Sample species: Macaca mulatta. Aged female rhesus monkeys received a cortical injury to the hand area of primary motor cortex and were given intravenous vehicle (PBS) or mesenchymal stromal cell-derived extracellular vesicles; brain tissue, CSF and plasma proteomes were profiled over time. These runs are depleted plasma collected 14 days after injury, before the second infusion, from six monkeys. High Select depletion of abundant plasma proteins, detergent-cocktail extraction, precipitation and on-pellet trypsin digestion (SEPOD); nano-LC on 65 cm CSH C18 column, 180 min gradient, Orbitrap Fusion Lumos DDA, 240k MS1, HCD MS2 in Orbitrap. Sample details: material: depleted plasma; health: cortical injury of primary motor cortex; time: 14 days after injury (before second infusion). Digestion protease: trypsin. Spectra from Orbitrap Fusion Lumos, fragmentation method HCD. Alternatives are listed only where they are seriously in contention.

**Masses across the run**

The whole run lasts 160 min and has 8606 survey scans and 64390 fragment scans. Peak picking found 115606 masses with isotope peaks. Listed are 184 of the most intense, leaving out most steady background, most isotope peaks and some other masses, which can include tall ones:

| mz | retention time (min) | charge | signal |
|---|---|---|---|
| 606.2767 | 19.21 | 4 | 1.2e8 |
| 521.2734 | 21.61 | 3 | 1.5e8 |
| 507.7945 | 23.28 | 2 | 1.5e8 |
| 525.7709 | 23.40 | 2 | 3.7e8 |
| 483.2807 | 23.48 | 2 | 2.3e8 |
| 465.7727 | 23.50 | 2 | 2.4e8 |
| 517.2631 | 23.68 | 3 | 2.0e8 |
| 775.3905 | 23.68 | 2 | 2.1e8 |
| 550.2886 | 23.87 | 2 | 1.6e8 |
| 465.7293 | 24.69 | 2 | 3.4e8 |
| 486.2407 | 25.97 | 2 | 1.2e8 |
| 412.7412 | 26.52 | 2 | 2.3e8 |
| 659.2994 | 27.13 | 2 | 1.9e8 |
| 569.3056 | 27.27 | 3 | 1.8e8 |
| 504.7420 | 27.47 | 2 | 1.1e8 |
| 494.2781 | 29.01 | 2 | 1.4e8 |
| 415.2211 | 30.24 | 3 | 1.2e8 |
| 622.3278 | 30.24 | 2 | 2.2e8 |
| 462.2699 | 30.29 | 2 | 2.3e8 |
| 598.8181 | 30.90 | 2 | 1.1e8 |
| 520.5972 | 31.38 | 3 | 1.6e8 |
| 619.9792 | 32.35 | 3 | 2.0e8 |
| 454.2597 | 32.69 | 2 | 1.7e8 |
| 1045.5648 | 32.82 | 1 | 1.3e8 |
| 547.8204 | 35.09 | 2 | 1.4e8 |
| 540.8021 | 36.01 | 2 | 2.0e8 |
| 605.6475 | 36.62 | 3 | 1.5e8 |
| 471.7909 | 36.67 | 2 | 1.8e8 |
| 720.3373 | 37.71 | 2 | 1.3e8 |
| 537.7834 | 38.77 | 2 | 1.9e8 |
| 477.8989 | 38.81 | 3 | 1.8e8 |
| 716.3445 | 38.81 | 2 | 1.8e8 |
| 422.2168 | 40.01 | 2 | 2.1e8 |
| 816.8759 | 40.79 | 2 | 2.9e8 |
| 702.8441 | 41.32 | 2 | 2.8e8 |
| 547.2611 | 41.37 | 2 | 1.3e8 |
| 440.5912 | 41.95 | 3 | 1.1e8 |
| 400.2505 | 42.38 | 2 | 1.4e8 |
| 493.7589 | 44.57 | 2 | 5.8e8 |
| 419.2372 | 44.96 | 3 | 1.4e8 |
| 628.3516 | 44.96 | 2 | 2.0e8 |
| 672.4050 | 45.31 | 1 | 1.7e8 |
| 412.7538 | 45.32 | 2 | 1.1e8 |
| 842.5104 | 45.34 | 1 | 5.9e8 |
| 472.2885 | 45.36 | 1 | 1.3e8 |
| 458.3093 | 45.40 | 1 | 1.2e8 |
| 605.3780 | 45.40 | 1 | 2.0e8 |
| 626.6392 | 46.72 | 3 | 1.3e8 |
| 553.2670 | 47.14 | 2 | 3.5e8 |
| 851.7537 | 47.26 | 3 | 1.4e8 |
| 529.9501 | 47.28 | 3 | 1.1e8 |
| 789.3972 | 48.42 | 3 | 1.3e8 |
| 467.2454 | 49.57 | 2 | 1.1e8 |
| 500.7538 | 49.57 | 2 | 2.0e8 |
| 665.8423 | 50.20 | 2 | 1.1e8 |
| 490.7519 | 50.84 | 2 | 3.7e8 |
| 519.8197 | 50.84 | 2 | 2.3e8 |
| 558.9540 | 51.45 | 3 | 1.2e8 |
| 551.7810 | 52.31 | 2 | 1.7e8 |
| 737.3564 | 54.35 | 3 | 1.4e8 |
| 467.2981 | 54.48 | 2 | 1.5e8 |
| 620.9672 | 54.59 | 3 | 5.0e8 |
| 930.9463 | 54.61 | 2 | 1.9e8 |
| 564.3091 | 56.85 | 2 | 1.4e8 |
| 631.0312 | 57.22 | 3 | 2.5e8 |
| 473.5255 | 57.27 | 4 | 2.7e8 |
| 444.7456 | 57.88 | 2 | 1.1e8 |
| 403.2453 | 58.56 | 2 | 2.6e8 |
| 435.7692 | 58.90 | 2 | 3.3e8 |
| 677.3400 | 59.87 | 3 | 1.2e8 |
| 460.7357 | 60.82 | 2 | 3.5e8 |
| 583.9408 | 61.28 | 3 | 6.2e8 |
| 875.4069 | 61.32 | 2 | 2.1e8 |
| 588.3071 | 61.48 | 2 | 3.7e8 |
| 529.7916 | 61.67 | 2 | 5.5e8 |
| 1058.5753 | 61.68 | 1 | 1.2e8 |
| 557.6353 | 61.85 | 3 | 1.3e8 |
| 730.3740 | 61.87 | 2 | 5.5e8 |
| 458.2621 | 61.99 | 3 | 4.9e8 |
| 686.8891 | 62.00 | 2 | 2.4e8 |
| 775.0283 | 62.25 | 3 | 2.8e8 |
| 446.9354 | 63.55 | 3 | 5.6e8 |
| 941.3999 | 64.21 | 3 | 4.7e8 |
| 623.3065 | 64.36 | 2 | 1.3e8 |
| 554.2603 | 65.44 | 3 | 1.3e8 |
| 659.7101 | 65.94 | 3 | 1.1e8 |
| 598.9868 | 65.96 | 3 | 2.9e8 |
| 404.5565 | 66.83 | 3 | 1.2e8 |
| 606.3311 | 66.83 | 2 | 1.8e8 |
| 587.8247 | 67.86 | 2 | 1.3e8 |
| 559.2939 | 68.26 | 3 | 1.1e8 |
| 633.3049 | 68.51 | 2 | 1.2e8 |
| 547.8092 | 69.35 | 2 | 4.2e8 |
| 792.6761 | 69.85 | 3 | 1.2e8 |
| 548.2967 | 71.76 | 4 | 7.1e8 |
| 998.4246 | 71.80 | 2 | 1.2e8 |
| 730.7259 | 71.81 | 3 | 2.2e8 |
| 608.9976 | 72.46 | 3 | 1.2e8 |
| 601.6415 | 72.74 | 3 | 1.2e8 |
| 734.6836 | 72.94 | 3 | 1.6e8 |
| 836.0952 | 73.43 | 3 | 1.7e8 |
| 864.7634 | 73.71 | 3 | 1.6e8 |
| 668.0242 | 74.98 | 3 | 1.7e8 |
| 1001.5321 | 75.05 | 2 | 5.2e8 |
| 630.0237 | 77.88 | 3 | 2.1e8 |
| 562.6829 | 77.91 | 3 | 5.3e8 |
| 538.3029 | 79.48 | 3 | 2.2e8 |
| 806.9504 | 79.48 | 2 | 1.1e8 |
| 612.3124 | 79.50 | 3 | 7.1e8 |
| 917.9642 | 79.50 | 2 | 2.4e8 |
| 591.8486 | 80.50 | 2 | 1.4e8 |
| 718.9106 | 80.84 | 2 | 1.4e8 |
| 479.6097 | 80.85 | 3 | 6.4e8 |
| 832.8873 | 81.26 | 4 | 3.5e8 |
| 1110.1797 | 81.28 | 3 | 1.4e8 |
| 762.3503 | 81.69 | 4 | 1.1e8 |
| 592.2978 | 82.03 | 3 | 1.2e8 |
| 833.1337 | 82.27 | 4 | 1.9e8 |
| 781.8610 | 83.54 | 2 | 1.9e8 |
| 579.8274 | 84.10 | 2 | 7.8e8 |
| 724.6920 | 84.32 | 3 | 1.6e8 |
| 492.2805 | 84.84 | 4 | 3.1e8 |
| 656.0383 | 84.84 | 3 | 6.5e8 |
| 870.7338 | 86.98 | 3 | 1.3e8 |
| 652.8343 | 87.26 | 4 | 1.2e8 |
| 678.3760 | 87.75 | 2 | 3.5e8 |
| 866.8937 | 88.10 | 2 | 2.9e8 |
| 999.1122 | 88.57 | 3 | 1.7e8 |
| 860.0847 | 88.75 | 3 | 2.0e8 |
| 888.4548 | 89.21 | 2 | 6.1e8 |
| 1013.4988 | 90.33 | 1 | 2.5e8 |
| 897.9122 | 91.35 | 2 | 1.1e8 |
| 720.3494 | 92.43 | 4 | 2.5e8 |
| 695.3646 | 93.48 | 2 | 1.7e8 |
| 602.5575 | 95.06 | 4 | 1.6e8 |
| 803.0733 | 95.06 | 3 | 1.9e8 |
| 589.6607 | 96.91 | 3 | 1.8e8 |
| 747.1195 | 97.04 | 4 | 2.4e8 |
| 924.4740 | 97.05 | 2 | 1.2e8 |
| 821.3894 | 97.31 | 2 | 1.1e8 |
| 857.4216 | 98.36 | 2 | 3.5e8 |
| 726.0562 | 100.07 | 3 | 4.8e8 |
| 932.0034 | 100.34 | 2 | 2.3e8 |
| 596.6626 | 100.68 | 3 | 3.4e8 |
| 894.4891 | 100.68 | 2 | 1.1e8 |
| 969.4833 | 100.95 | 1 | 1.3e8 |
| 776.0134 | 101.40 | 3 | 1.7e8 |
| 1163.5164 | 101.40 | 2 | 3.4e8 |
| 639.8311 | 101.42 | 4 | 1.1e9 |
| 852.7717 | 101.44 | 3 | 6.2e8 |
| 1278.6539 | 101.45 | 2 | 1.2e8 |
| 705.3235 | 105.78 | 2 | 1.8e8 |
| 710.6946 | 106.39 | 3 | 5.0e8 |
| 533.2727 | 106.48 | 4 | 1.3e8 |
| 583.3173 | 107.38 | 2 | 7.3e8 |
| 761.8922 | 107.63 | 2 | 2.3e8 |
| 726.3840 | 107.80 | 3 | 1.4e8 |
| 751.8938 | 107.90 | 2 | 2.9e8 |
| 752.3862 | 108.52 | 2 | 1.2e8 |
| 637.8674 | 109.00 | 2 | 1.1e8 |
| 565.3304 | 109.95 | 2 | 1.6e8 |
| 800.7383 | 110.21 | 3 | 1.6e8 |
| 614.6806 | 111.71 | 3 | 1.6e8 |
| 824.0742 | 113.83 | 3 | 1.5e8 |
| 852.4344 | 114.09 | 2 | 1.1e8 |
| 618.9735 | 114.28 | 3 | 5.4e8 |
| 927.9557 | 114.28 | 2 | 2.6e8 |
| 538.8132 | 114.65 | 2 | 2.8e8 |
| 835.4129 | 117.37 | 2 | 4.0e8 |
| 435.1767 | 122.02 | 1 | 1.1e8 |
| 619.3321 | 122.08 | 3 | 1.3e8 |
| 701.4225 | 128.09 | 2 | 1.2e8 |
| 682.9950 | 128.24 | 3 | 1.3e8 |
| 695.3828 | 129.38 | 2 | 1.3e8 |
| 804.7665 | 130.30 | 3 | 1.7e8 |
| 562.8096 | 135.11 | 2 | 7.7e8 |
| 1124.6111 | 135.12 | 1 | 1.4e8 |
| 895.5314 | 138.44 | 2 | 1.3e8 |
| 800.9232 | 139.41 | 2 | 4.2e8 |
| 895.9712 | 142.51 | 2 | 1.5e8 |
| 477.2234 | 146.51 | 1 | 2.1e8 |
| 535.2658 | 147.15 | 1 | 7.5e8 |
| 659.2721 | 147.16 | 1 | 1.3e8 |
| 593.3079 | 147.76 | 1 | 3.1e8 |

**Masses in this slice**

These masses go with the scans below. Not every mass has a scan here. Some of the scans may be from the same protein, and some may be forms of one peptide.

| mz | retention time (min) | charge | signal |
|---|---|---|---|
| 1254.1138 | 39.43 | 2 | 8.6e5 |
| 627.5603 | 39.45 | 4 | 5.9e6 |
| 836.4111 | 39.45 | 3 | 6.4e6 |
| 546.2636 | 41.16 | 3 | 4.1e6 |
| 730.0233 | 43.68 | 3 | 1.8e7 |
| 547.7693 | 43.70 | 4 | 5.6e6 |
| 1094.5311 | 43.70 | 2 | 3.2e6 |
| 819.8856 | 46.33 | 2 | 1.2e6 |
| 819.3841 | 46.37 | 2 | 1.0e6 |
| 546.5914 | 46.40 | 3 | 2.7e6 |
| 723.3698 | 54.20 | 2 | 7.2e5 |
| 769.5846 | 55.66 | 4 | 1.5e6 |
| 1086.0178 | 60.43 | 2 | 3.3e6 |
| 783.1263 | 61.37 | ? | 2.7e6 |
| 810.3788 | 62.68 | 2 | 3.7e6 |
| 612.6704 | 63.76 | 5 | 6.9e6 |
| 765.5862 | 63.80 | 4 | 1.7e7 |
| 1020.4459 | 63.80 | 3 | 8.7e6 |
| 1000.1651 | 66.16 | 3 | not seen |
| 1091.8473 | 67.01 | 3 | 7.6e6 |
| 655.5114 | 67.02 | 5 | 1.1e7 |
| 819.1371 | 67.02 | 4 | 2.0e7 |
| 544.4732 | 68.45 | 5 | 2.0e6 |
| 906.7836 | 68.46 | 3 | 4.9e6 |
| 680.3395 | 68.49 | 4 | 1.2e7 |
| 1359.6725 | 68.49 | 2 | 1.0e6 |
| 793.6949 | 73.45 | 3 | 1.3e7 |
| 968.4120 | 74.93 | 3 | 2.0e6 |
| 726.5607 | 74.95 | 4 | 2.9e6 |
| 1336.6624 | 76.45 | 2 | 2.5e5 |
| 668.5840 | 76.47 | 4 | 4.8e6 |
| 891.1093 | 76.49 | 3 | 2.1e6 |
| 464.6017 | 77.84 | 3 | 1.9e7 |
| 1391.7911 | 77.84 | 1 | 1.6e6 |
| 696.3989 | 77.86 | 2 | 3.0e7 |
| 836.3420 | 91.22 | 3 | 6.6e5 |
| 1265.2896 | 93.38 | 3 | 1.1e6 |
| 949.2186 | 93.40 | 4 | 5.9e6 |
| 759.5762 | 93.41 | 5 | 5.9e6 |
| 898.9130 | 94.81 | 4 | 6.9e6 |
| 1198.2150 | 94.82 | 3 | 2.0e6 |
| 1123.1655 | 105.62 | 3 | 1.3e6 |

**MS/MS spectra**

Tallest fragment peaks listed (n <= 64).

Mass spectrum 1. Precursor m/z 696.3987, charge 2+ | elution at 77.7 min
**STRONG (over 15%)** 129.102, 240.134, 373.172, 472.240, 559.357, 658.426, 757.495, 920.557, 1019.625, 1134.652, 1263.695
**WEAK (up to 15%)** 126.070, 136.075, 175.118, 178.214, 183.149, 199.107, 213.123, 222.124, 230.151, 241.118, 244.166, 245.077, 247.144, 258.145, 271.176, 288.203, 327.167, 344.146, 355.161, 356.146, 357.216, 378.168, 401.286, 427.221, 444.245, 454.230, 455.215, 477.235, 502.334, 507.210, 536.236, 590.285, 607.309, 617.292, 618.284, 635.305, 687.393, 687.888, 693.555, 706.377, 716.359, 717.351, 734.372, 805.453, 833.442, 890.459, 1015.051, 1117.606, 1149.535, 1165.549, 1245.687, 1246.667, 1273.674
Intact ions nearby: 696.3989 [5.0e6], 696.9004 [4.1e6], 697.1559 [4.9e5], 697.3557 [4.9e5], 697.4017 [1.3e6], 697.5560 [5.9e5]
Ion assignments:
175.118: y1
288.203: y2
401.286: y3
502.334: y4
559.357: y5
658.426: y6
757.495: y7
920.557: y8
1019.625: y9
1134.652: y10
1263.695: y11
258.145: b2
373.172: b3
472.240: b4
635.305: b5
734.372: b6
833.442: b7
890.459: b8
271.176: y2-NH3
1245.687: y11-H2O
1246.667: y11-NH3
240.134: b2-H2O
241.118: b2-NH3
355.161: b3-H2O
356.146: b3-NH3
454.230: b4-H2O
455.215: b4-NH3
617.292: b5-H2O
716.359: b6-H2O
717.351: b6-NH3
230.151: a2
444.245: a4
607.309: a5
706.377: a6
687.393: prec-H2O^2
687.888: prec-NH3^2
245.077: internal ED
344.146: internal EDV
357.216: internal VVGT
378.168: internal DVY
477.235: internal DVYV
507.210: internal EDVY
136.075: imm. Y
Possible sequences: {"KEDVYVVGTILR": "99%"}

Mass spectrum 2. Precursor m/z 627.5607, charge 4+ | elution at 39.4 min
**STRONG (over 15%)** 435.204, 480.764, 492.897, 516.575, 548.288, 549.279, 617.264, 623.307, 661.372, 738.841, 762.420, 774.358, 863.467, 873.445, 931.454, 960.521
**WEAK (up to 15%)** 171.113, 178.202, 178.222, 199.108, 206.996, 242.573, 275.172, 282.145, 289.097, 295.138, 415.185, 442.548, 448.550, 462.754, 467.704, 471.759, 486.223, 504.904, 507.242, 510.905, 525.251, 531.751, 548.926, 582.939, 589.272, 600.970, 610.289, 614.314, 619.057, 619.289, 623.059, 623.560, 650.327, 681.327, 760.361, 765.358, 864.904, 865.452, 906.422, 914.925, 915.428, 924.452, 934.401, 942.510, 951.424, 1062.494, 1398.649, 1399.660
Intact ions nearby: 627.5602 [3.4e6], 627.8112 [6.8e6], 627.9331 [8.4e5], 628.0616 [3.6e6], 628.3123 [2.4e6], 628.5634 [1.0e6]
Ion assignments:
275.172: y2
435.204: y3
548.288: y4
661.372: y5
762.420: y6
863.467: y7
960.521: y8
480.764: y8^2
617.264: b4
934.401: b7
467.704: b7^2
1062.494: b8
531.751: b8^2
681.327: b11^2
738.841: b12^2
492.897: b12^3
774.358: b13^2
516.575: b13^3
548.926: b14^3
942.510: y8-H2O
471.759: y8-H2O^2
765.358: b13-H2O^2
864.904: b15-NH3^2
914.925: b16-H2O^2
915.428: b16-NH3^2
589.272: a4
623.059: prec-H2O^4
623.307: prec-NH3^4
171.113: internal PT-CO
199.108: internal PT
289.097: internal C(cam)Q
415.185: internal PTTD
486.223: internal PTTDA
623.560: prec-NH3^4 13C
Possible sequences: {"YRC(cam)HPGYKPTTDAPTTLIC(cam)QK": "99%"}

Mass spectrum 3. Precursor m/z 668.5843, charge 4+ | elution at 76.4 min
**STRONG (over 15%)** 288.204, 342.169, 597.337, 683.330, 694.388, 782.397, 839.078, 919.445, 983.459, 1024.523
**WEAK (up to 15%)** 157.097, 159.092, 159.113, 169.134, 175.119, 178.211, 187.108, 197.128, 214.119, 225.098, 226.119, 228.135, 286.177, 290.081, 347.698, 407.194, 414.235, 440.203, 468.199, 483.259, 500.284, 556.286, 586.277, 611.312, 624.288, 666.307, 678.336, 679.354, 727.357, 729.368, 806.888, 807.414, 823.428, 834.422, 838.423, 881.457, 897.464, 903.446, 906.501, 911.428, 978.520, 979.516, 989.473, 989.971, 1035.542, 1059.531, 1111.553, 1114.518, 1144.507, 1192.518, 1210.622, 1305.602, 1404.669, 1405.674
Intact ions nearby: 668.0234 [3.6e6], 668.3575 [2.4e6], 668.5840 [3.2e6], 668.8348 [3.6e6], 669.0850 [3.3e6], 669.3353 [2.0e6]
Ion assignments:
175.119: y1
288.204: y2
500.284: y4
597.337: y5
694.388: y6
347.698: y6^2
823.428: y7
983.459: y8
1111.553: y9
556.286: y9^2
1210.622: y10
806.888: y13^2
919.445: y15^2
1024.523: y17^2
839.078: y21^3
157.097: b2
214.119: b3
624.288: b6
834.422: b8
1059.531: b10
989.473: b17^2
483.259: y4-NH3
225.098: internal SH
226.119: internal PQ
290.081: internal C(cam)E
407.194: internal PPPD
468.199: internal GWSH
159.092: imm. W
989.971: b17^2 13C
Possible sequences: {"GVGWSHPLPQC(cam)EIVKC(cam)EPPPDIR": "99%"}

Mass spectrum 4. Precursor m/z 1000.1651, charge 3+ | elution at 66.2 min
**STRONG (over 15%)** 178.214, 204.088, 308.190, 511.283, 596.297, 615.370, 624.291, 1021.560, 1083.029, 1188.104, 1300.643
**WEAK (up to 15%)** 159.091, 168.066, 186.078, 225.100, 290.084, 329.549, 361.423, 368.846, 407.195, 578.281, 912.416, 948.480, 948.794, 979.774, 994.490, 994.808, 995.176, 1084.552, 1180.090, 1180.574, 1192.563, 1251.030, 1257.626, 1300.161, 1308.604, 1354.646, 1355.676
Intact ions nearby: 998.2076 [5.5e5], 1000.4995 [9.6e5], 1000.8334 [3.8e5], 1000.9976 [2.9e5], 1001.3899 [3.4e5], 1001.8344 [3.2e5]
Compared with scan 3, the neutral mass is about 327.17 Da heavier. Shared peaks include scan 3's b6. Shifted by that mass, divided by the ion's charge: scan 3's y2 to 615.370 (y5 here), y6 to 1021.560 (y9 here), y6^2 to 511.283 (y9^2 here), y15^2 to 1083.029 (y18^2 here), y17^2 to 1188.104 (y20^2 here).
Ion assignments:
615.370: y5
308.190: y5^2
1021.560: y9
511.283: y9^2
1083.029: y18^2
1188.104: y20^2
1300.161: y22^2
624.291: b6
1192.563: b21^2
596.297: a6
994.490: prec-NH3^3
225.100: internal SH
290.084: internal C(cam)E
407.195: internal PPPD
159.091: imm. W
Possible sequences: {"GVGWSHPLPQC(cam)EIVKC(cam)EPPPDIRNGR": "60%"}

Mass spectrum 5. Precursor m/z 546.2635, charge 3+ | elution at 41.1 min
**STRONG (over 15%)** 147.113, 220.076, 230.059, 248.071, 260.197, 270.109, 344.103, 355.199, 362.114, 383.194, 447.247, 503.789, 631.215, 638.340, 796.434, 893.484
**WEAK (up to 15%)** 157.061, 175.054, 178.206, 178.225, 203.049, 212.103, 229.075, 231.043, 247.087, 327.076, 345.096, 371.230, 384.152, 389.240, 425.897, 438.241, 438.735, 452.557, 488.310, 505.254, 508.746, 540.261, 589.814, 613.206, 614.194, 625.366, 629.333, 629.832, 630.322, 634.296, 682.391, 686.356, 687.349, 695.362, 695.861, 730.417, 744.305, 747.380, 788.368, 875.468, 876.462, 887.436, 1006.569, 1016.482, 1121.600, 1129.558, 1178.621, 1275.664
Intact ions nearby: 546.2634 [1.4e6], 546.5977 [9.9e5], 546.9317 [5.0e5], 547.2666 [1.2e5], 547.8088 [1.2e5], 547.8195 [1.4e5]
Ion assignments:
147.113: y1
260.197: y2
389.240: y3
488.310: y4
625.366: y5
682.391: y6
796.434: y7
893.484: y8
447.247: y8^2
1006.569: y9
503.789: y9^2
1121.600: y10
1178.621: y11
589.814: y11^2
1275.664: y12
638.340: y12^2
425.897: y12^3
695.362: y13^2
248.071: b2
362.114: b3
631.215: b6
744.305: b7
371.230: y3-H2O
875.468: y8-H2O
876.462: y8-NH3
438.241: y8-H2O^2
438.735: y8-NH3^2
629.333: y12-H2O^2
629.832: y12-NH3^2
686.356: y13-H2O^2
230.059: b2-H2O
344.103: b3-H2O
613.206: b6-H2O
614.194: b6-NH3
220.076: a2
540.261: prec-H2O^3
212.103: internal NP
270.109: internal PGD
383.194: internal PGDL
384.152: internal NPGD
505.254: internal PNGHV
634.296: internal PNGHVE
695.861: y13^2 13C
Possible sequences: {"C(cam)SNPGDLPNGHVEIK": "99%"}

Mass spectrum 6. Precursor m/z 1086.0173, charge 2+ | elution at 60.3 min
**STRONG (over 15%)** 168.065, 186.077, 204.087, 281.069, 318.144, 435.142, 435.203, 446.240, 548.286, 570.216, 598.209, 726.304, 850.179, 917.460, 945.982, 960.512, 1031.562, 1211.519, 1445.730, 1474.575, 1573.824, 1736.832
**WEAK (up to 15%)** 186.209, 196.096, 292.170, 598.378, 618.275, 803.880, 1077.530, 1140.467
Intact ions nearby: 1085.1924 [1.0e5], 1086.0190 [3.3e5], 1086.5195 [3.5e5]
Ion assignments:
435.203: y3
548.286: y4
960.512: y8
1031.562: y9
1445.730: y13
1573.824: y14
945.982: y17^2
281.069: b2
435.142: b4
598.209: b5
726.304: b6
1140.467: b10
1211.519: b11
1736.832: b16
803.880: b15-NH3^2
570.216: a5
318.144: internal PGY
446.240: internal PGYK
Possible sequences: {"C(pyrocam)HPGYKPTTDAPTTLIC(cam)QK": "40%"}

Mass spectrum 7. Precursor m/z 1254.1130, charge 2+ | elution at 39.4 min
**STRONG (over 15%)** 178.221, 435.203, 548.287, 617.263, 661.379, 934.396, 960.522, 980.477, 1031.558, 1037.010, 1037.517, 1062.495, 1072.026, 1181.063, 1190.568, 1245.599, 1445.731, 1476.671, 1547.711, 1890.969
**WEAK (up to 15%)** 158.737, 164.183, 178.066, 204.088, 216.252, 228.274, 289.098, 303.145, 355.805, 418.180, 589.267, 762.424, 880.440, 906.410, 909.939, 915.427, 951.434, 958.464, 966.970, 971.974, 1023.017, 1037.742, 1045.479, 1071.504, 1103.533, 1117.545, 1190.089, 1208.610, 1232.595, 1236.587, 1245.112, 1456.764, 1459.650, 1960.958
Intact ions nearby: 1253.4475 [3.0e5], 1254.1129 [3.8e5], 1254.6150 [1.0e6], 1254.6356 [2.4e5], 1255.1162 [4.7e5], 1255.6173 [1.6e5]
Same neutral mass as scan 2, in a different charge state and at about the same time. Shared peaks include that scan's b4, b7, b8, y3, y4, y5, y6 and y8.
Ion assignments:
435.203: y3
548.287: y4
661.379: y5
762.424: y6
960.522: y8
1031.558: y9
1445.731: y13
1890.969: y17
617.263: b4
934.396: b7
1062.495: b8
1476.671: b12
1547.711: b13
980.477: b17^2
1037.010: b18^2
1181.063: b20^2
418.180: y3-NH3
303.145: b2-NH3
1045.479: b8-NH3
1459.650: b12-NH3
915.427: b16-NH3^2
589.267: a4
906.410: a7
1245.112: prec-H2O^2
1245.599: prec-NH3^2
289.098: internal C(cam)Q
1037.517: b18^2 13C
Possible sequences: {"YRC(cam)HPGYKPTTDAPTTLIC(cam)QK": "99%"}

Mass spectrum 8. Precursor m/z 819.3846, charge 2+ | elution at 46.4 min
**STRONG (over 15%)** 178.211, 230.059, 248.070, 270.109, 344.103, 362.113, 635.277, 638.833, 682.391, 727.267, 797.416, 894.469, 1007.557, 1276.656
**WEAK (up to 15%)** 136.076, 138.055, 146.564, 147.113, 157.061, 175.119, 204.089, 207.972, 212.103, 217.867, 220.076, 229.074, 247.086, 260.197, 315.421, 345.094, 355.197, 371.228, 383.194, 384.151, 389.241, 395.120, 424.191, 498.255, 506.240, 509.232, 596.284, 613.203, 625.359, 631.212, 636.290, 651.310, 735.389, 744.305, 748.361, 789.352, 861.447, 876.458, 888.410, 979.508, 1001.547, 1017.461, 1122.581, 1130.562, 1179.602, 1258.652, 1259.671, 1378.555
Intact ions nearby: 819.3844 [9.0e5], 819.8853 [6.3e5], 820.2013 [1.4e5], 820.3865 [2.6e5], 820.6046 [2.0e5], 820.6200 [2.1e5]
Compared with scan 5, this peptide measures about 0.99 Da heavier. Recurring here: scan 5's b2, b3, b6, b7, y1, y2, y3 and y6. Shifted by that mass: scan 5's y7 to 797.416, y8 to 894.469, y9 to 1007.557, y10 to 1122.581, y11 to 1179.602.
Ion assignments:
147.113: y1
260.197: y2
389.241: y3
682.391: y6
797.416: y7
894.469: y8
1007.557: y9
1122.581: y10
1179.602: y11
1276.656: y12
638.833: y12^2
248.070: b2
362.113: b3
631.212: b6
744.305: b7
371.228: y3-H2O
876.458: y8-H2O
1258.652: y12-H2O
230.059: b2-H2O
344.103: b3-H2O
613.203: b6-H2O
727.267: b7-NH3
220.076: a2
212.103: internal NP
270.109: internal PGD
383.194: internal PGDL
384.151: internal NPGD
506.240: internal PN(deam)GHV
635.277: internal PN(deam)GHVE
Possible sequences: {"C(cam)SNPGDLPN(deam)GHVEIK": "99%"}

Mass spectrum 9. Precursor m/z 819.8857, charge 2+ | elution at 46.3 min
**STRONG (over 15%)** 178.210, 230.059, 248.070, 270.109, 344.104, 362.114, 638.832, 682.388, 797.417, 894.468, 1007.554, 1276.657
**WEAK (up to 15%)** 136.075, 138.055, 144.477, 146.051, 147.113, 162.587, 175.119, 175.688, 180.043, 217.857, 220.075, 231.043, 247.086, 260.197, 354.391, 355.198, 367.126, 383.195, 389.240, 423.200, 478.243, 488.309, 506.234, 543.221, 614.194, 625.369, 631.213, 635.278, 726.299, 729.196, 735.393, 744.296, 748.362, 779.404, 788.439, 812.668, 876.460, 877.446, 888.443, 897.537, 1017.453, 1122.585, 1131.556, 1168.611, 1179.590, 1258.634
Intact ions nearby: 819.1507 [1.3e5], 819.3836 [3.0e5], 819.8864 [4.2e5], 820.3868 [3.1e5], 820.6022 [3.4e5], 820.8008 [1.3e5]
Ion assignments:
147.113: y1
260.197: y2
389.240: y3
488.309: y4
625.369: y5
682.388: y6
797.417: y7
894.468: y8
1007.554: y9
1122.585: y10
1276.657: y12
638.832: y12^2
248.070: b2
362.114: b3
631.213: b6
744.296: b7
779.404: y7-H2O
876.460: y8-H2O
877.446: y8-NH3
1258.634: y12-H2O
230.059: b2-H2O
344.104: b3-H2O
614.194: b6-NH3
220.075: a2
270.109: internal PGD
383.195: internal PGDL
423.200: internal GHVE
506.234: internal PN(deam)GHV
635.278: internal PN(deam)GHVE
Possible sequences: {"C(cam)SNPGDLPN(deam)GHVEIK with an M+1 precursor": "90%"}

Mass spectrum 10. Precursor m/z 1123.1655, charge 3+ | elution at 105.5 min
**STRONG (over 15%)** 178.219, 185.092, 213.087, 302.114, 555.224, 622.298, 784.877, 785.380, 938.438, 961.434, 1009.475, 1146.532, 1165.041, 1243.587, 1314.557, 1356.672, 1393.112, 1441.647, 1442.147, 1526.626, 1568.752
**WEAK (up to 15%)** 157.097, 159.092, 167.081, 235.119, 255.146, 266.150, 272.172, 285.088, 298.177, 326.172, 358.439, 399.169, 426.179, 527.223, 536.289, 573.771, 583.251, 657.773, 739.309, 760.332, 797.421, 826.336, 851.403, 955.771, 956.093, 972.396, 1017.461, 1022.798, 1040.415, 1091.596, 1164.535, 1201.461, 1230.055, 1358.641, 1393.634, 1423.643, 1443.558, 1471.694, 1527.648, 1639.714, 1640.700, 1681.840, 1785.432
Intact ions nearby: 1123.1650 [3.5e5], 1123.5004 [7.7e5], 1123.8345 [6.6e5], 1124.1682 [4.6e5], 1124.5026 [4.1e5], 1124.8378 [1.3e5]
Ion assignments:
272.172: y2
536.289: y4
851.403: y6
938.438: y7
1009.475: y8
1146.532: y9
573.771: y9^2
1243.587: y10
622.298: y10^2
1356.672: y11
1471.694: y12
1568.752: y13
784.877: y13^2
1681.840: y14
1164.535: y20^2
1393.112: y24^2
1441.647: y25^2
1022.798: y27^3
302.114: b2
399.169: b3
583.251: b5
1040.415: b9
255.146: y2-NH3
157.097: internal PS-CO
167.081: internal PS-H2O
185.092: internal PS
213.087: internal DP
235.119: internal PH
266.150: internal PPA
326.172: internal LPD
426.179: internal PPAC(cam)
555.224: internal PPAC(cam)E
159.092: imm. W
785.380: y13^2 13C
1165.041: y20^2 13C
1442.147: y25^2 13C
Possible sequences: {"WDPSPPAC(cam)EPSSC(cam)TNLPDIPHASWETYPR": "99%"}

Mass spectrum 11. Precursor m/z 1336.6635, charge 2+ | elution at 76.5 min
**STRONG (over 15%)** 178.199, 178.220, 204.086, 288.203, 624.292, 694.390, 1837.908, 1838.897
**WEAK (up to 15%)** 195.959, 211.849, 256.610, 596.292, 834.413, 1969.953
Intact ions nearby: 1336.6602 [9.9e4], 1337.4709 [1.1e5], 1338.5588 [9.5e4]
Ion assignments:
288.203: y2
694.390: y6
1837.908: y15
624.292: b6
834.413: b8
596.292: a6
1838.897: y15 13C
Possible sequences: {"GVGWSHPLPQC(cam)EIVKC(cam)EPPPDIR with an M+1 precursor": "60%"}

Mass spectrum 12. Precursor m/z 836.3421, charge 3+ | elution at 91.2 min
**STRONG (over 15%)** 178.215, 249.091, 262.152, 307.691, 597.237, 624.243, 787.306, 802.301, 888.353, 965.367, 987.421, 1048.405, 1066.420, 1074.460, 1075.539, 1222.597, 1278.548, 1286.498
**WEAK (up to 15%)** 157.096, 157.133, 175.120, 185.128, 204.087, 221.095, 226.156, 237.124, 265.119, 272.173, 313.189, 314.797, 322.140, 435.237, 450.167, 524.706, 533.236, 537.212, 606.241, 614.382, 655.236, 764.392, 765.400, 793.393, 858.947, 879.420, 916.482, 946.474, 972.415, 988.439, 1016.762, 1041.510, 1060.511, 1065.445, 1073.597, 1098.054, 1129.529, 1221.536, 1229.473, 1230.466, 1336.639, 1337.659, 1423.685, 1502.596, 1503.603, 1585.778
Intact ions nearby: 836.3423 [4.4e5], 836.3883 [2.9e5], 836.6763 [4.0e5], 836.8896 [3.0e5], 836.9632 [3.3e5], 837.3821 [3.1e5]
Ion assignments:
175.120: y1
262.152: y2
537.212: y4
624.243: y5
787.306: y6
888.353: y7
987.421: y8
1074.460: y9
1221.536: y10
1278.548: y11
655.236: b6
802.301: b7
965.367: b8
1066.420: b9
1229.473: b10
1286.498: b11
606.241: y5-H2O
1048.405: b9-H2O
524.706: b9-H2O^2
1502.596: b13-H2O
221.095: internal YG
237.124: internal YT-CO
265.119: internal YT
322.140: internal TYG
1230.466: b10 13C
1503.603: b13-H2O 13C
Possible sequences: {"HSGEEDFYTYGFSVTYSC(cam)DSR": "99%"}
Apparently also in the isolation window: M(ox)TSNFPVDLSEYPR (2+, m/z 836.39): b2 249.091, y2 272.173, y3 435.237, b4 450.167, b5 597.237, y6 764.392, y7 879.420, y9 1075.539, y12 1423.685

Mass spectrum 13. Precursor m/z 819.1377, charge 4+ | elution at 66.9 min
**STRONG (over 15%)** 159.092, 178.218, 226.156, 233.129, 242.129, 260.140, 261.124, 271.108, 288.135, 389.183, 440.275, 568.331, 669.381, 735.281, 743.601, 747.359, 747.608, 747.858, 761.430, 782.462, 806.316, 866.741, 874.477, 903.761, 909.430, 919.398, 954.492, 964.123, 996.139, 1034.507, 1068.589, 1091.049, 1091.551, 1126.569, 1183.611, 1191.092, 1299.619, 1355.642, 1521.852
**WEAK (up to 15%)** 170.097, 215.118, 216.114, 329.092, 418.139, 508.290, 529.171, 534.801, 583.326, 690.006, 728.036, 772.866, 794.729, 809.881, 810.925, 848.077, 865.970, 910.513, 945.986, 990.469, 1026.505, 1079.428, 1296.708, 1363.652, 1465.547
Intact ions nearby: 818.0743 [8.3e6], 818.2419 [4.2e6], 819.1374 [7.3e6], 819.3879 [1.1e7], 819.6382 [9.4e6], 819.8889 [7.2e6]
Ion assignments:
440.275: y3
568.331: y4
669.381: y5
782.462: y6
910.513: y7
1068.589: y9
534.801: y9^2
1183.611: y10
1296.708: y11
1521.852: y13
761.430: y13^2
874.477: y15^2
583.326: y15^3
954.492: y16^2
1034.507: y17^2
690.006: y17^3
1091.049: y18^2
1126.569: y19^2
1191.092: y20^2
1299.619: y22^2
866.741: y22^3
1363.652: y23^2
909.430: y23^3
996.139: y25^3
747.359: y25^4
288.135: b2
865.970: y15-NH3^2
945.986: y16-NH3^2
260.140: a2
226.156: internal PK
233.129: internal PY-CO
261.124: internal PY
389.183: internal PYQ
418.139: internal GC(cam)EA
735.281: internal PYQGC(cam)E
159.092: imm. W
747.608: y25^4 13C
747.858: y25^4 13C2
1091.551: y18^2 13C
Possible sequences: {"WTPYQGC(cam)EALC(cam)C(cam)PEPKLDSAQITQHRK": "99%"}

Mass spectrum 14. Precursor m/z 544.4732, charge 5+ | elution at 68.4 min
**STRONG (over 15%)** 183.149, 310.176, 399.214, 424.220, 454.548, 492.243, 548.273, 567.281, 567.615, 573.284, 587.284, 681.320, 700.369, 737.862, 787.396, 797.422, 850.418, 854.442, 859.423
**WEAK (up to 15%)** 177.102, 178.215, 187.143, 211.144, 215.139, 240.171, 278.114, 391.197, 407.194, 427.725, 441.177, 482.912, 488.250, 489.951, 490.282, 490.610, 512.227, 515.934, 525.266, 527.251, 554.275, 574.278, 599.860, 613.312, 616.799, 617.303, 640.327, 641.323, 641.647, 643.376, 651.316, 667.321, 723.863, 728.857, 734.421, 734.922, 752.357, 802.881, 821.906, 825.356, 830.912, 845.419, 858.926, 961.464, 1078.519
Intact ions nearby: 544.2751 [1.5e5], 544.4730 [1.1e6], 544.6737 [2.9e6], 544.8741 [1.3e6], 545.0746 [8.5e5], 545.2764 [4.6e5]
Ion assignments:
310.176: y2
424.220: y3
587.284: y4
700.369: y5
797.422: y6
399.214: y6^2
854.442: y7
427.725: y7^2
573.284: y10^2
215.139: b2
512.227: b4
640.327: b5
616.799: b11^2
681.320: b12^2
454.548: b12^3
737.862: b13^2
492.243: b13^3
787.396: b14^2
525.266: b14^3
830.912: b15^2
554.275: b15^3
859.423: b16^2
961.464: b18^2
407.194: y3-NH3
728.857: b13-H2O^2
821.906: b15-H2O^2
850.418: b16-H2O^2
187.143: a2
183.149: internal PI-CO
211.144: internal PI
278.114: internal YN
391.197: internal IYN
441.177: internal YNY
488.250: internal PIYN
651.316: internal PIYNY
617.303: b11^2 13C
Possible sequences: {"ITC(cam)HKPDVSHGEIVSGFGPIYNYK": "99%"}

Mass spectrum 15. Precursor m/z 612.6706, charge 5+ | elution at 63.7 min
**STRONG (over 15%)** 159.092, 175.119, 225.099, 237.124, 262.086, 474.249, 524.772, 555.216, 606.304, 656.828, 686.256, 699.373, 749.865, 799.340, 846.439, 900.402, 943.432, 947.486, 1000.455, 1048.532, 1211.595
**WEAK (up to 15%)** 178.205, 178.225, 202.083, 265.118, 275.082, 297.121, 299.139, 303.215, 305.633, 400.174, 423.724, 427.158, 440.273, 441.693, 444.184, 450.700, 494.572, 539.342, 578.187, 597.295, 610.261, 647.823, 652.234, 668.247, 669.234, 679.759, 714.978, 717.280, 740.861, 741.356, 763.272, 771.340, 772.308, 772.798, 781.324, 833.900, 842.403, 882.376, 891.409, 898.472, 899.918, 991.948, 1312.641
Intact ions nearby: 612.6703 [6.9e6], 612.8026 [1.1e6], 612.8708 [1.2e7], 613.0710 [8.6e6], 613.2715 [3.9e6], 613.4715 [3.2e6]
Ion assignments:
175.119: y1
303.215: y2
440.273: y3
539.342: y4
699.373: y5
846.439: y6
423.724: y6^2
947.486: y7
474.249: y7^2
1048.532: y8
524.772: y8^2
1211.595: y9
606.304: y9^2
1312.641: y10
656.828: y10^2
749.865: y11^2
842.403: y13^2
899.918: y14^2
943.432: y15^2
1000.455: y16^2
225.099: b2
427.158: b4
555.216: b5
686.256: b6
799.340: b7
400.174: b7^2
450.700: b8^2
717.280: b13^2
597.295: y9-H2O^2
647.823: y10-H2O^2
740.861: y11-H2O^2
741.356: y11-NH3^2
833.900: y13-NH3^2
891.409: y14-NH3^2
991.948: y16-NH3^2
668.247: b6-H2O
669.234: b6-NH3
781.324: b7-H2O
882.376: b8-H2O
441.693: b8-H2O^2
679.759: b12-H2O^2
772.308: b14-H2O^2
772.798: b14-NH3^2
202.083: internal NS
237.124: internal TY-CO
262.086: internal TC(cam)
265.118: internal TY
275.082: internal C(cam)N
159.092: imm. W
Possible sequences: {"SHSDQMLTC(cam)NSDGQWTYTTFC(cam)VHKR": "99%"}

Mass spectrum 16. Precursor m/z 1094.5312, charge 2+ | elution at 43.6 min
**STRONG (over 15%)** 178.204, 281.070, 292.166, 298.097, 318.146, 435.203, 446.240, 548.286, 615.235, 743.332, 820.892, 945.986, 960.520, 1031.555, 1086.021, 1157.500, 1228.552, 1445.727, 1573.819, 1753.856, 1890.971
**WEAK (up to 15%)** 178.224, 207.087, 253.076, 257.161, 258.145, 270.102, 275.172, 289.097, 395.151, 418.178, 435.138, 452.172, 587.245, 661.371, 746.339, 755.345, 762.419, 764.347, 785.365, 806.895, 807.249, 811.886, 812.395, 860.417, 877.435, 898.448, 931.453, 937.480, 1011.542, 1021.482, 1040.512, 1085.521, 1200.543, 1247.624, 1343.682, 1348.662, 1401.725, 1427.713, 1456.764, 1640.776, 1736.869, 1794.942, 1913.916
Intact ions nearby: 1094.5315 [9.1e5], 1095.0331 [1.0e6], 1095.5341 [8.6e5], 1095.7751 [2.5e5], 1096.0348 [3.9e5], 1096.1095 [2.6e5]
Against scan 7, the neutral mass is about 319.16 Da lighter. Shared peaks include scan 7's y3, y4, y5, y6, y8, y9, y13 and y17. Shifted by that mass: scan 7's b4 to 298.097 (b2 here), b7 to 615.235 (b5 here), b8 to 743.332 (b6 here), b12 to 1157.500 (b10 here), b13 to 1228.552 (b11 here).
Ion assignments:
275.172: y2
435.203: y3
548.286: y4
661.371: y5
762.419: y6
960.520: y8
1031.555: y9
1247.624: y11
1445.727: y13
1573.819: y14
1890.971: y17
945.986: y17^2
298.097: b2
395.151: b3
452.172: b4
615.235: b5
743.332: b6
1157.500: b10
1228.552: b11
764.347: b14^2
1640.776: b15
820.892: b15^2
1753.856: b16
877.435: b16^2
1021.482: b18^2
257.161: y2-H2O
258.145: y2-NH3
418.178: y3-NH3
1427.713: y13-H2O
937.480: y17-NH3^2
755.345: b14-H2O^2
811.886: b15-H2O^2
270.102: a2
587.245: a5
1200.543: a11
1085.521: prec-H2O^2
1086.021: prec-NH3^2
289.097: internal C(cam)Q
292.166: internal YK
318.146: internal PGY
446.240: internal PGYK
812.395: b15-H2O^2 13C
Possible sequences: {"C(cam)HPGYKPTTDAPTTLIC(cam)QK": "99%"}

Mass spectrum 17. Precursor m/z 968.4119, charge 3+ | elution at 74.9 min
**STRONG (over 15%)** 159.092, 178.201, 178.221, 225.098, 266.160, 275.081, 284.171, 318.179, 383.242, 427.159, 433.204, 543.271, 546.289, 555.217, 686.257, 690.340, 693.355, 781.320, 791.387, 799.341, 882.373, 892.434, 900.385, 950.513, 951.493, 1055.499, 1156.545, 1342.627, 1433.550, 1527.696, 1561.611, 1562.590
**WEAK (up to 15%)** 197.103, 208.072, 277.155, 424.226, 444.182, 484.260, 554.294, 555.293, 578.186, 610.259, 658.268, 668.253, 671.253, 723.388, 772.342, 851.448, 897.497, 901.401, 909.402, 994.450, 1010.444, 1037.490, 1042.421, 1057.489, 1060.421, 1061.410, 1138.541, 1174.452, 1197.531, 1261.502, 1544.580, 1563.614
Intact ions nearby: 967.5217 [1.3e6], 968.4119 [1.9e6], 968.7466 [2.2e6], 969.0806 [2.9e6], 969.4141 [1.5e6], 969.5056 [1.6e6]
Compared with scan 15, this peptide measures about 156.10 Da lighter. Recurring here: scan 15's b2, b4, b5, b6 and b7. Moved by the same mass: scan 15's y3 to 284.171 (y2 here), y4 to 383.242 (y3 here), y5 to 543.271 (y4 here), y6 to 690.340 (y5 here), y7 to 791.387 (y6 here).
Ion assignments:
284.171: y2
383.242: y3
543.271: y4
690.340: y5
791.387: y6
892.434: y7
1055.499: y8
1156.545: y9
1342.627: y10
1527.696: y12
225.098: b2
427.159: b4
555.217: b5
686.257: b6
799.341: b7
900.385: b8
1060.421: b9
1174.452: b10
1261.502: b11
1433.550: b13
1561.611: b14
266.160: y2-H2O
1037.490: y8-H2O
1138.541: y9-H2O
668.253: b6-H2O
882.373: b8-H2O
1544.580: b14-NH3
197.103: a2
275.081: internal C(cam)N
159.092: imm. W
Possible sequences: {"SHSDQMLTC(cam)NSDGQWTYTTFC(cam)VHK": "99%"}

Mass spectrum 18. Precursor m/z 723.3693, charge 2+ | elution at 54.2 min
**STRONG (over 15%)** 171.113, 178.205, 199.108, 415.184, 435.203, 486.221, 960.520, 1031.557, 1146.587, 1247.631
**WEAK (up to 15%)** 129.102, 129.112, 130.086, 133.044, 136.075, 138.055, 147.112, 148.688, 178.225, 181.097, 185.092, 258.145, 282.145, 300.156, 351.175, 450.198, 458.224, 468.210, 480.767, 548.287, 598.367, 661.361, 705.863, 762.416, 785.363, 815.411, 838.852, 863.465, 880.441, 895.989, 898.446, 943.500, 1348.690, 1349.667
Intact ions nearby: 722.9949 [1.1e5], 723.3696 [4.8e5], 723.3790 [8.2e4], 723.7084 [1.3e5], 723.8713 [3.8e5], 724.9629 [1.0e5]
Against scan 16, the neutral mass is about 742.32 Da lighter. Shared peaks include that scan's y3, y4, y5, y6, y8, y9 and y11. Moved by the same mass: scan 16's b10 to 415.184 (b4 here), b11 to 486.221 (b5 here), b15 to 898.446 (b9 here).
Ion assignments:
147.112: y1
435.203: y3
548.287: y4
661.361: y5
762.416: y6
863.465: y7
960.520: y8
480.767: y8^2
1031.557: y9
1146.587: y10
1247.631: y11
1348.690: y12
199.108: b2
300.156: b3
415.184: b4
486.221: b5
785.363: b8
898.446: b9
129.102: y1-H2O
130.086: y1-NH3
258.145: y2-NH3
943.500: y8-NH3
181.097: b2-H2O
282.145: b3-H2O
468.210: b5-H2O
880.441: b9-H2O
171.113: a2
458.224: a5
133.044: imm. C(cam)
Possible sequences: {"PTTDAPTTLIC(cam)QK": "99%"}

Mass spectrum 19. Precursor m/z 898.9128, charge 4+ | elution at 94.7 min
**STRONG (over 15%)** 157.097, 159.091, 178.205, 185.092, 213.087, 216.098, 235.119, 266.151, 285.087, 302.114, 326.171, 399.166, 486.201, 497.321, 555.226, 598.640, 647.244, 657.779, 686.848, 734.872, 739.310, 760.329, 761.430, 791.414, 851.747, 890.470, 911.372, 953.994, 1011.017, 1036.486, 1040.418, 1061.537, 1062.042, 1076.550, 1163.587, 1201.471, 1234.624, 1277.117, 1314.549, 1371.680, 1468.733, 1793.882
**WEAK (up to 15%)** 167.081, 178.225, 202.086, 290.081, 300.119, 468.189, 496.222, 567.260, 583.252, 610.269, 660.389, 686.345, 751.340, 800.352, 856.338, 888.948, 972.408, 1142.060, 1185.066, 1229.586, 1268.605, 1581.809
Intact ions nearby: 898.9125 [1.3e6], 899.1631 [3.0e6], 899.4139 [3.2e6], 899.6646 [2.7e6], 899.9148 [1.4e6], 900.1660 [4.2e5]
Compared with scan 10, this peptide measures about 225.15 Da heavier. Recurring here: scan 10's b2, b3, b5 and b9. Shifted by that mass: that scan's y2 to 497.321 (y4 here), y4 to 761.430 (y6 here), y6 to 1076.550 (y8 here), y7 to 1163.587 (y9 here), y8 to 1234.624 (y10 here).
Ion assignments:
497.321: y4
660.389: y5
761.430: y6
890.470: y7
1076.550: y8
1163.587: y9
1234.624: y10
1371.680: y11
686.345: y11^2
1468.733: y12
734.872: y12^2
1581.809: y13
791.414: y13^2
598.640: y15^3
953.994: y16^2
1011.017: y17^2
1061.537: y18^2
1185.066: y20^2
1277.117: y22^2
851.747: y22^3
1036.486: y27^3
302.114: b2
399.166: b3
486.201: b4
583.252: b5
751.340: b7
911.372: b8
1040.418: b9
888.948: y15-NH3^2
1268.605: y22-NH3^2
468.189: b4-H2O
157.097: internal PS-CO
167.081: internal PS-H2O
185.092: internal PS
213.087: internal DP
216.098: internal TN
235.119: internal PH
266.151: internal PPA
290.081: internal C(cam)E
300.119: internal DPS
326.171: internal LPD
555.226: internal PPAC(cam)E
610.269: internal PSPPAC(cam)
647.244: internal PSSC(cam)TN
159.091: imm. W
686.848: y11^2 13C
1062.042: y18^2 13C
Possible sequences: {"WDPSPPAC(cam)EPSSC(cam)TNLPDIPHASWETYPRPK": "99%"}

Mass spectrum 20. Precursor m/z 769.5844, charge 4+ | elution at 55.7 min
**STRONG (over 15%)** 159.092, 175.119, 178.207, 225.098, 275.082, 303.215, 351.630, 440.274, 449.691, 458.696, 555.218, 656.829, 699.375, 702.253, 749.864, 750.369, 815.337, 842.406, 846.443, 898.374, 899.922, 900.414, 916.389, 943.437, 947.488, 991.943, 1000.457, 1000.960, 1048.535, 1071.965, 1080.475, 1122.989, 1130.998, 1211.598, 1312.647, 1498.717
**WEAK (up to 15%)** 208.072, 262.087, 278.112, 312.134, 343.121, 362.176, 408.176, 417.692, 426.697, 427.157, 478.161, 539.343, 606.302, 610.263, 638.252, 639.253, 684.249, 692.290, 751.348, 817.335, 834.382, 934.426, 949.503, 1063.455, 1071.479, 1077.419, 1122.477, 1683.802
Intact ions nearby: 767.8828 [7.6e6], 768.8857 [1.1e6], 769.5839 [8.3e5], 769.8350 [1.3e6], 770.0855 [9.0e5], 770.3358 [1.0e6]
Relative to scan 15, the neutral mass is about 15.99 Da heavier. Shared peaks include scan 15's y9^2, y10, y10^2, y11^2, y13^2, y14^2, y15^2 and y16^2. Moved by the same mass, divided by the ion's charge: that scan's b6 to 702.253, b7 to 815.337, b7^2 to 408.176, b8^2 to 458.696.
Ion assignments:
175.119: y1
303.215: y2
440.274: y3
539.343: y4
699.375: y5
846.443: y6
947.488: y7
1048.535: y8
1211.598: y9
606.302: y9^2
1312.647: y10
656.829: y10^2
1498.717: y11
749.864: y11^2
1683.802: y13
842.406: y13^2
899.922: y14^2
943.437: y15^2
1000.457: y16^2
1080.475: y17^2
1130.998: y18^2
225.098: b2
312.134: b3
427.157: b4
555.218: b5
278.112: b5^2
702.253: b6
351.630: b6^2
815.337: b7
408.176: b7^2
916.389: b8
458.696: b8^2
639.253: b11^2
934.426: y15-H2O^2
991.943: y16-NH3^2
1071.479: y17-H2O^2
1071.965: y17-NH3^2
1122.477: y18-NH3^2
638.252: b6-CH4SO
684.249: b6-H2O
343.121: b6-NH3^2
898.374: b8-H2O
449.691: b8-H2O^2
262.087: internal TC(cam)
275.082: internal C(cam)N
362.176: internal M(ox)LT
478.161: internal SDQM(ox)
159.092: imm. W
750.369: y11^2 13C
1000.960: y16^2 13C
Possible sequences: {"SHSDQM(ox)LTC(cam)NSDGQWTYTTFC(cam)VHKR": "99%"}

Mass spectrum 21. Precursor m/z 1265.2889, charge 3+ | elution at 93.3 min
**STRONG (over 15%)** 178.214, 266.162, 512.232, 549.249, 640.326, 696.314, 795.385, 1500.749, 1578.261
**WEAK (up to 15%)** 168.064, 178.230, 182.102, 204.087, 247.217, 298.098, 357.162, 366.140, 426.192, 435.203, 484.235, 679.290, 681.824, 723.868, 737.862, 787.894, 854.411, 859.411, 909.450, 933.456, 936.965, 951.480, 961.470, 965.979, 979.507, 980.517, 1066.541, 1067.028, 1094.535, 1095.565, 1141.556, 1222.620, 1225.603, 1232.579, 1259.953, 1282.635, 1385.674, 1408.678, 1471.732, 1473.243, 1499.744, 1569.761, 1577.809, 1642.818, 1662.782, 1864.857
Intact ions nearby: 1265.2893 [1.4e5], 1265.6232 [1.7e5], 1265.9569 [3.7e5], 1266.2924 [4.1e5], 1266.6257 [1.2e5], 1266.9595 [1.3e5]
Relative to scan 14, the neutral mass is about 1075.52 Da heavier. Recurring here: scan 14's b4, b5, b13^2, b16^2 and b18^2. Shifted by that mass, divided by the ion's charge: that scan's y2 to 1385.674 (y11 here), y3 to 1499.744 (y12 here), y4 to 1662.782 (y13 here), y6^2 to 936.965 (y15^2 here).
Ion assignments:
435.203: y3
549.249: y4
696.314: y5
795.385: y6
979.507: y8
1094.535: y9
1222.620: y10
1385.674: y11
1499.744: y12
1662.782: y13
936.965: y15^2
1471.732: y26^2
512.232: b4
640.326: b5
951.480: b8
1232.579: b11
737.862: b13^2
859.411: b16^2
961.470: b18^2
1066.541: b20^2
679.290: y5-NH3
357.162: b3-H2O
933.456: b8-H2O
1642.818: b15-H2O
484.235: a4
266.162: internal HK
298.098: internal C(cam)H
426.192: internal C(cam)HK
980.517: y8 13C
Possible sequences: {"ITC(cam)HKPDVSHGEIVSGFGPIYNYKDAIVFNC(cam)QK": "99%"}

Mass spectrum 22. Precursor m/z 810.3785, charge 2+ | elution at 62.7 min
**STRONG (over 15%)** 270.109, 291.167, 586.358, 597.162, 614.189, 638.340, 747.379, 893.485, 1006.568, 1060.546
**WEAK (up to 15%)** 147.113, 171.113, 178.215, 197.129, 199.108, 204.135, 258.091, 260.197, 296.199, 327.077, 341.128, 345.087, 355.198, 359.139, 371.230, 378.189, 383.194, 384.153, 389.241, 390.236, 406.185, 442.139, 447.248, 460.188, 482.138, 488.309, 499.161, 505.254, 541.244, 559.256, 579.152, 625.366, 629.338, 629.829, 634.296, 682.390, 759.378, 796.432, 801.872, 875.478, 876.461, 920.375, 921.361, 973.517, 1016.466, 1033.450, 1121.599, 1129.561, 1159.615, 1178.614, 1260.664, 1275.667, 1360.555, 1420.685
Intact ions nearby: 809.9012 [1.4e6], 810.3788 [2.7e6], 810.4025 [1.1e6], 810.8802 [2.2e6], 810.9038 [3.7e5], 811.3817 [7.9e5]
Against scan 5, this peptide measures about 17.03 Da lighter. Shared peaks include that scan's y7, y8, y8^2, y9, y10, y11, y12 and y12^2. Moved by the same mass: that scan's b3 to 345.087, b6 to 614.189.
Ion assignments:
147.113: y1
260.197: y2
389.241: y3
488.309: y4
625.366: y5
682.390: y6
796.432: y7
893.485: y8
447.248: y8^2
1006.568: y9
1121.599: y10
1178.614: y11
1275.667: y12
638.340: y12^2
345.087: b3
442.139: b4
499.161: b5
614.189: b6
1360.555: b13
371.230: y3-H2O
875.478: y8-H2O
876.461: y8-NH3
629.338: y12-H2O^2
629.829: y12-NH3^2
327.077: b3-H2O
482.138: b5-NH3
597.162: b6-NH3
801.872: prec-NH3^2
270.109: internal PGD
383.194: internal PGDL
384.153: internal NPGD
406.185: internal PNGH
505.254: internal PNGHV
634.296: internal PNGHVE
Possible sequences: {"C(pyrocam)SNPGDLPNGHVEIK": "70%"}

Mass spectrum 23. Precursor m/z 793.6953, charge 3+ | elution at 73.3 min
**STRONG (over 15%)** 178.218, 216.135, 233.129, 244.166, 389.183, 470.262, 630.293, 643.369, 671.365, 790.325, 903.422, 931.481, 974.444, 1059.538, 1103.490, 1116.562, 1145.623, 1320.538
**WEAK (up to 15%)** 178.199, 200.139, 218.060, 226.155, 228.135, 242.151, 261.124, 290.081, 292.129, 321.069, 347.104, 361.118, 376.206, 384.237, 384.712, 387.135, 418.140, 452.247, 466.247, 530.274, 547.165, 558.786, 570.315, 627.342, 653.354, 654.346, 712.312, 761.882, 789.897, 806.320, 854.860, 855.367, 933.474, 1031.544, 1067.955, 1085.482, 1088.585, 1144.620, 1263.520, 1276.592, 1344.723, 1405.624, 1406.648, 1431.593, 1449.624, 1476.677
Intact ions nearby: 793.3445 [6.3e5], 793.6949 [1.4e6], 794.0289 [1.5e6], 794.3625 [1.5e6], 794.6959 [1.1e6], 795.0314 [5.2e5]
Ion assignments:
244.166: y2
470.262: y4
630.293: y5
790.325: y6
974.444: y8
1103.490: y9
1263.520: y10
1320.538: y11
854.860: y14^2
228.135: b2
384.237: b3
570.315: b4
671.365: b5
384.712: b6^2
931.481: b7
466.247: b7^2
1059.538: b8
530.274: b8^2
1116.562: b9
558.786: b9^2
1276.592: b10
1405.624: b11
1476.677: b12
226.155: y2-H2O
452.247: y4-H2O
1085.482: y9-H2O
1067.955: y17-NH3^2
653.354: b5-H2O
200.139: a2
643.369: a5
1031.544: a8
218.060: internal GC(cam)
233.129: internal PY-CO
261.124: internal PY
290.081: internal C(cam)E
292.129: internal YQ
321.069: internal C(cam)C(cam)
347.104: internal GC(cam)E
361.118: internal C(cam)EA
387.135: internal C(cam)PE
389.183: internal PYQ
418.140: internal GC(cam)EA
547.165: internal C(cam)C(cam)PE
855.367: y14^2 13C
Possible sequences: {"NLRWTPYQGC(cam)EALC(cam)C(cam)PEPK": "99%"}

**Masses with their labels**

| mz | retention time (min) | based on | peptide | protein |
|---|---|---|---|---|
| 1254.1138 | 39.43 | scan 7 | YRC(cam)HPGYKPTTDAPTTLIC(cam)QK | C4b-binding protein alpha chain (G7MEQ0) |
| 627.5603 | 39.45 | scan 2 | YRC(cam)HPGYKPTTDAPTTLIC(cam)QK | C4b-binding protein alpha chain (G7MEQ0) |
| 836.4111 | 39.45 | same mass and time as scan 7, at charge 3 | YRC(cam)HPGYKPTTDAPTTLIC(cam)QK | C4b-binding protein alpha chain (G7MEQ0) |
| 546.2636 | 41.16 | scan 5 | C(cam)SNPGDLPNGHVEIK | C4b-binding protein alpha chain (G7MEQ0) |
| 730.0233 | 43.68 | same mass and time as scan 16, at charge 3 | C(cam)HPGYKPTTDAPTTLIC(cam)QK | C4b-binding protein alpha chain (G7MEQ0) |
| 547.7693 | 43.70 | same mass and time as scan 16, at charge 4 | C(cam)HPGYKPTTDAPTTLIC(cam)QK | C4b-binding protein alpha chain (G7MEQ0) |
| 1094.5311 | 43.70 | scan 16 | C(cam)HPGYKPTTDAPTTLIC(cam)QK | C4b-binding protein alpha chain (G7MEQ0) |
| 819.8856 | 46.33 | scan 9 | C(cam)SNPGDLPN(deam)GHVEIK with an M+1 precursor | C4b-binding protein alpha chain (G7MEQ0) |
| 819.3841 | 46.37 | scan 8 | C(cam)SNPGDLPN(deam)GHVEIK | C4b-binding protein alpha chain (G7MEQ0) |
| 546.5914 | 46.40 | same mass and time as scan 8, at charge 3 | C(cam)SNPGDLPN(deam)GHVEIK | C4b-binding protein alpha chain (G7MEQ0) |
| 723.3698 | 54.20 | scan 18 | PTTDAPTTLIC(cam)QK | C4b-binding protein alpha chain (G7MEQ0) |
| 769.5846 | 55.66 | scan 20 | SHSDQM(ox)LTC(cam)NSDGQWTYTTFC(cam)VHKR | C4b-binding protein alpha chain (G7MEQ0) |
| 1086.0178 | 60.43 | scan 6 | C(pyrocam)HPGYKPTTDAPTTLIC(cam)QK (only a guess) | C4b-binding protein alpha chain (G7MEQ0), if the peptide is right |
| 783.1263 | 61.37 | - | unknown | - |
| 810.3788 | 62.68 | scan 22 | C(pyrocam)SNPGDLPNGHVEIK (uncertain) | C4b-binding protein alpha chain (G7MEQ0), if the peptide is right |
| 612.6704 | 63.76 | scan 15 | SHSDQMLTC(cam)NSDGQWTYTTFC(cam)VHKR | C4b-binding protein alpha chain (G7MEQ0) |
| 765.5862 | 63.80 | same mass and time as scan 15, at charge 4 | SHSDQMLTC(cam)NSDGQWTYTTFC(cam)VHKR | C4b-binding protein alpha chain (G7MEQ0) |
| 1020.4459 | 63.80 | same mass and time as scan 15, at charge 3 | SHSDQMLTC(cam)NSDGQWTYTTFC(cam)VHKR | C4b-binding protein alpha chain (G7MEQ0) |
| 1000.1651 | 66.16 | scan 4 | GVGWSHPLPQC(cam)EIVKC(cam)EPPPDIRNGR (uncertain) | C4b-binding protein alpha chain (G7MEQ0), if the peptide is right |
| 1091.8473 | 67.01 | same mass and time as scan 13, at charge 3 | WTPYQGC(cam)EALC(cam)C(cam)PEPKLDSAQITQHRK | C4b-binding protein alpha chain (G7MEQ0) |
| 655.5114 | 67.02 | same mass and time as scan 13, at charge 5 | WTPYQGC(cam)EALC(cam)C(cam)PEPKLDSAQITQHRK | C4b-binding protein alpha chain (G7MEQ0) |
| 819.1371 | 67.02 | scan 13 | WTPYQGC(cam)EALC(cam)C(cam)PEPKLDSAQITQHRK | C4b-binding protein alpha chain (G7MEQ0) |
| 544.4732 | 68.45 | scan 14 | ITC(cam)HKPDVSHGEIVSGFGPIYNYK | C4b-binding protein alpha chain (G7MEQ0) |
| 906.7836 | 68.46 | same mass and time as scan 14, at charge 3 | ITC(cam)HKPDVSHGEIVSGFGPIYNYK | C4b-binding protein alpha chain (G7MEQ0) |
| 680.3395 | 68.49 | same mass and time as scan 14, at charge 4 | ITC(cam)HKPDVSHGEIVSGFGPIYNYK | C4b-binding protein alpha chain (G7MEQ0) |
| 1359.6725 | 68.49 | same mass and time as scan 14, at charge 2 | ITC(cam)HKPDVSHGEIVSGFGPIYNYK | C4b-binding protein alpha chain (G7MEQ0) |
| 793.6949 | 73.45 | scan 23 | NLRWTPYQGC(cam)EALC(cam)C(cam)PEPK | C4b-binding protein alpha chain (G7MEQ0) |
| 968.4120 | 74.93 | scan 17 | SHSDQMLTC(cam)NSDGQWTYTTFC(cam)VHK | C4b-binding protein alpha chain (G7MEQ0) |
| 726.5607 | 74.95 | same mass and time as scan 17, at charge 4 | SHSDQMLTC(cam)NSDGQWTYTTFC(cam)VHK | C4b-binding protein alpha chain (G7MEQ0) |
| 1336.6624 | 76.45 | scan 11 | GVGWSHPLPQC(cam)EIVKC(cam)EPPPDIR with an M+1 precursor (uncertain) | C4b-binding protein alpha chain (G7MEQ0), if the peptide is right |
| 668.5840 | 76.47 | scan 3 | GVGWSHPLPQC(cam)EIVKC(cam)EPPPDIR | C4b-binding protein alpha chain (G7MEQ0) |
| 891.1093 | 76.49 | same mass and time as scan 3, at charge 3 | GVGWSHPLPQC(cam)EIVKC(cam)EPPPDIR | C4b-binding protein alpha chain (G7MEQ0) |
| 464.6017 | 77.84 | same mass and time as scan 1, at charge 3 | KEDVYVVGTILR | C4b-binding protein alpha chain (G7MEQ0) |
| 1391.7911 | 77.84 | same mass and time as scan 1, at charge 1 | KEDVYVVGTILR | C4b-binding protein alpha chain (G7MEQ0) |
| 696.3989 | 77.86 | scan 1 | KEDVYVVGTILR | C4b-binding protein alpha chain (G7MEQ0) |
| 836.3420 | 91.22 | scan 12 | HSGEEDFYTYGFSVTYSC(cam)DSR | C4b-binding protein alpha chain (G7MEQ0) |
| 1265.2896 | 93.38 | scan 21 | ITC(cam)HKPDVSHGEIVSGFGPIYNYKDAIVFNC(cam)QK | C4b-binding protein alpha chain (G7MEQ0) |
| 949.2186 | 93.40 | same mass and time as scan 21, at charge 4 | ITC(cam)HKPDVSHGEIVSGFGPIYNYKDAIVFNC(cam)QK | C4b-binding protein alpha chain (G7MEQ0) |
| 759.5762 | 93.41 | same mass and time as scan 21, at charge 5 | ITC(cam)HKPDVSHGEIVSGFGPIYNYKDAIVFNC(cam)QK | C4b-binding protein alpha chain (G7MEQ0) |
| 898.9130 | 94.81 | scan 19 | WDPSPPAC(cam)EPSSC(cam)TNLPDIPHASWETYPRPK | C4b-binding protein alpha chain (G7MEQ0) |
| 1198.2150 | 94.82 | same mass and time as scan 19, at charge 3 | WDPSPPAC(cam)EPSSC(cam)TNLPDIPHASWETYPRPK | C4b-binding protein alpha chain (G7MEQ0) |
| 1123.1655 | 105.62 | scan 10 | WDPSPPAC(cam)EPSSC(cam)TNLPDIPHASWETYPR | C4b-binding protein alpha chain (G7MEQ0) |

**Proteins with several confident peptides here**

- Scans 1, 2, 3, 5, 7, 8, 9, 10, 12, 13, 14, 15, 16, 17, 18, 19, 20, 21 and 23: 15 peptides of C4b-binding protein alpha chain (EGK_01711, G7MEQ0). These scans cover residues 161-200, 233-255, 259-279, 310-342 and 360-453 of its 670 residues. Scans 4, 6, 11 and 22 may belong here too.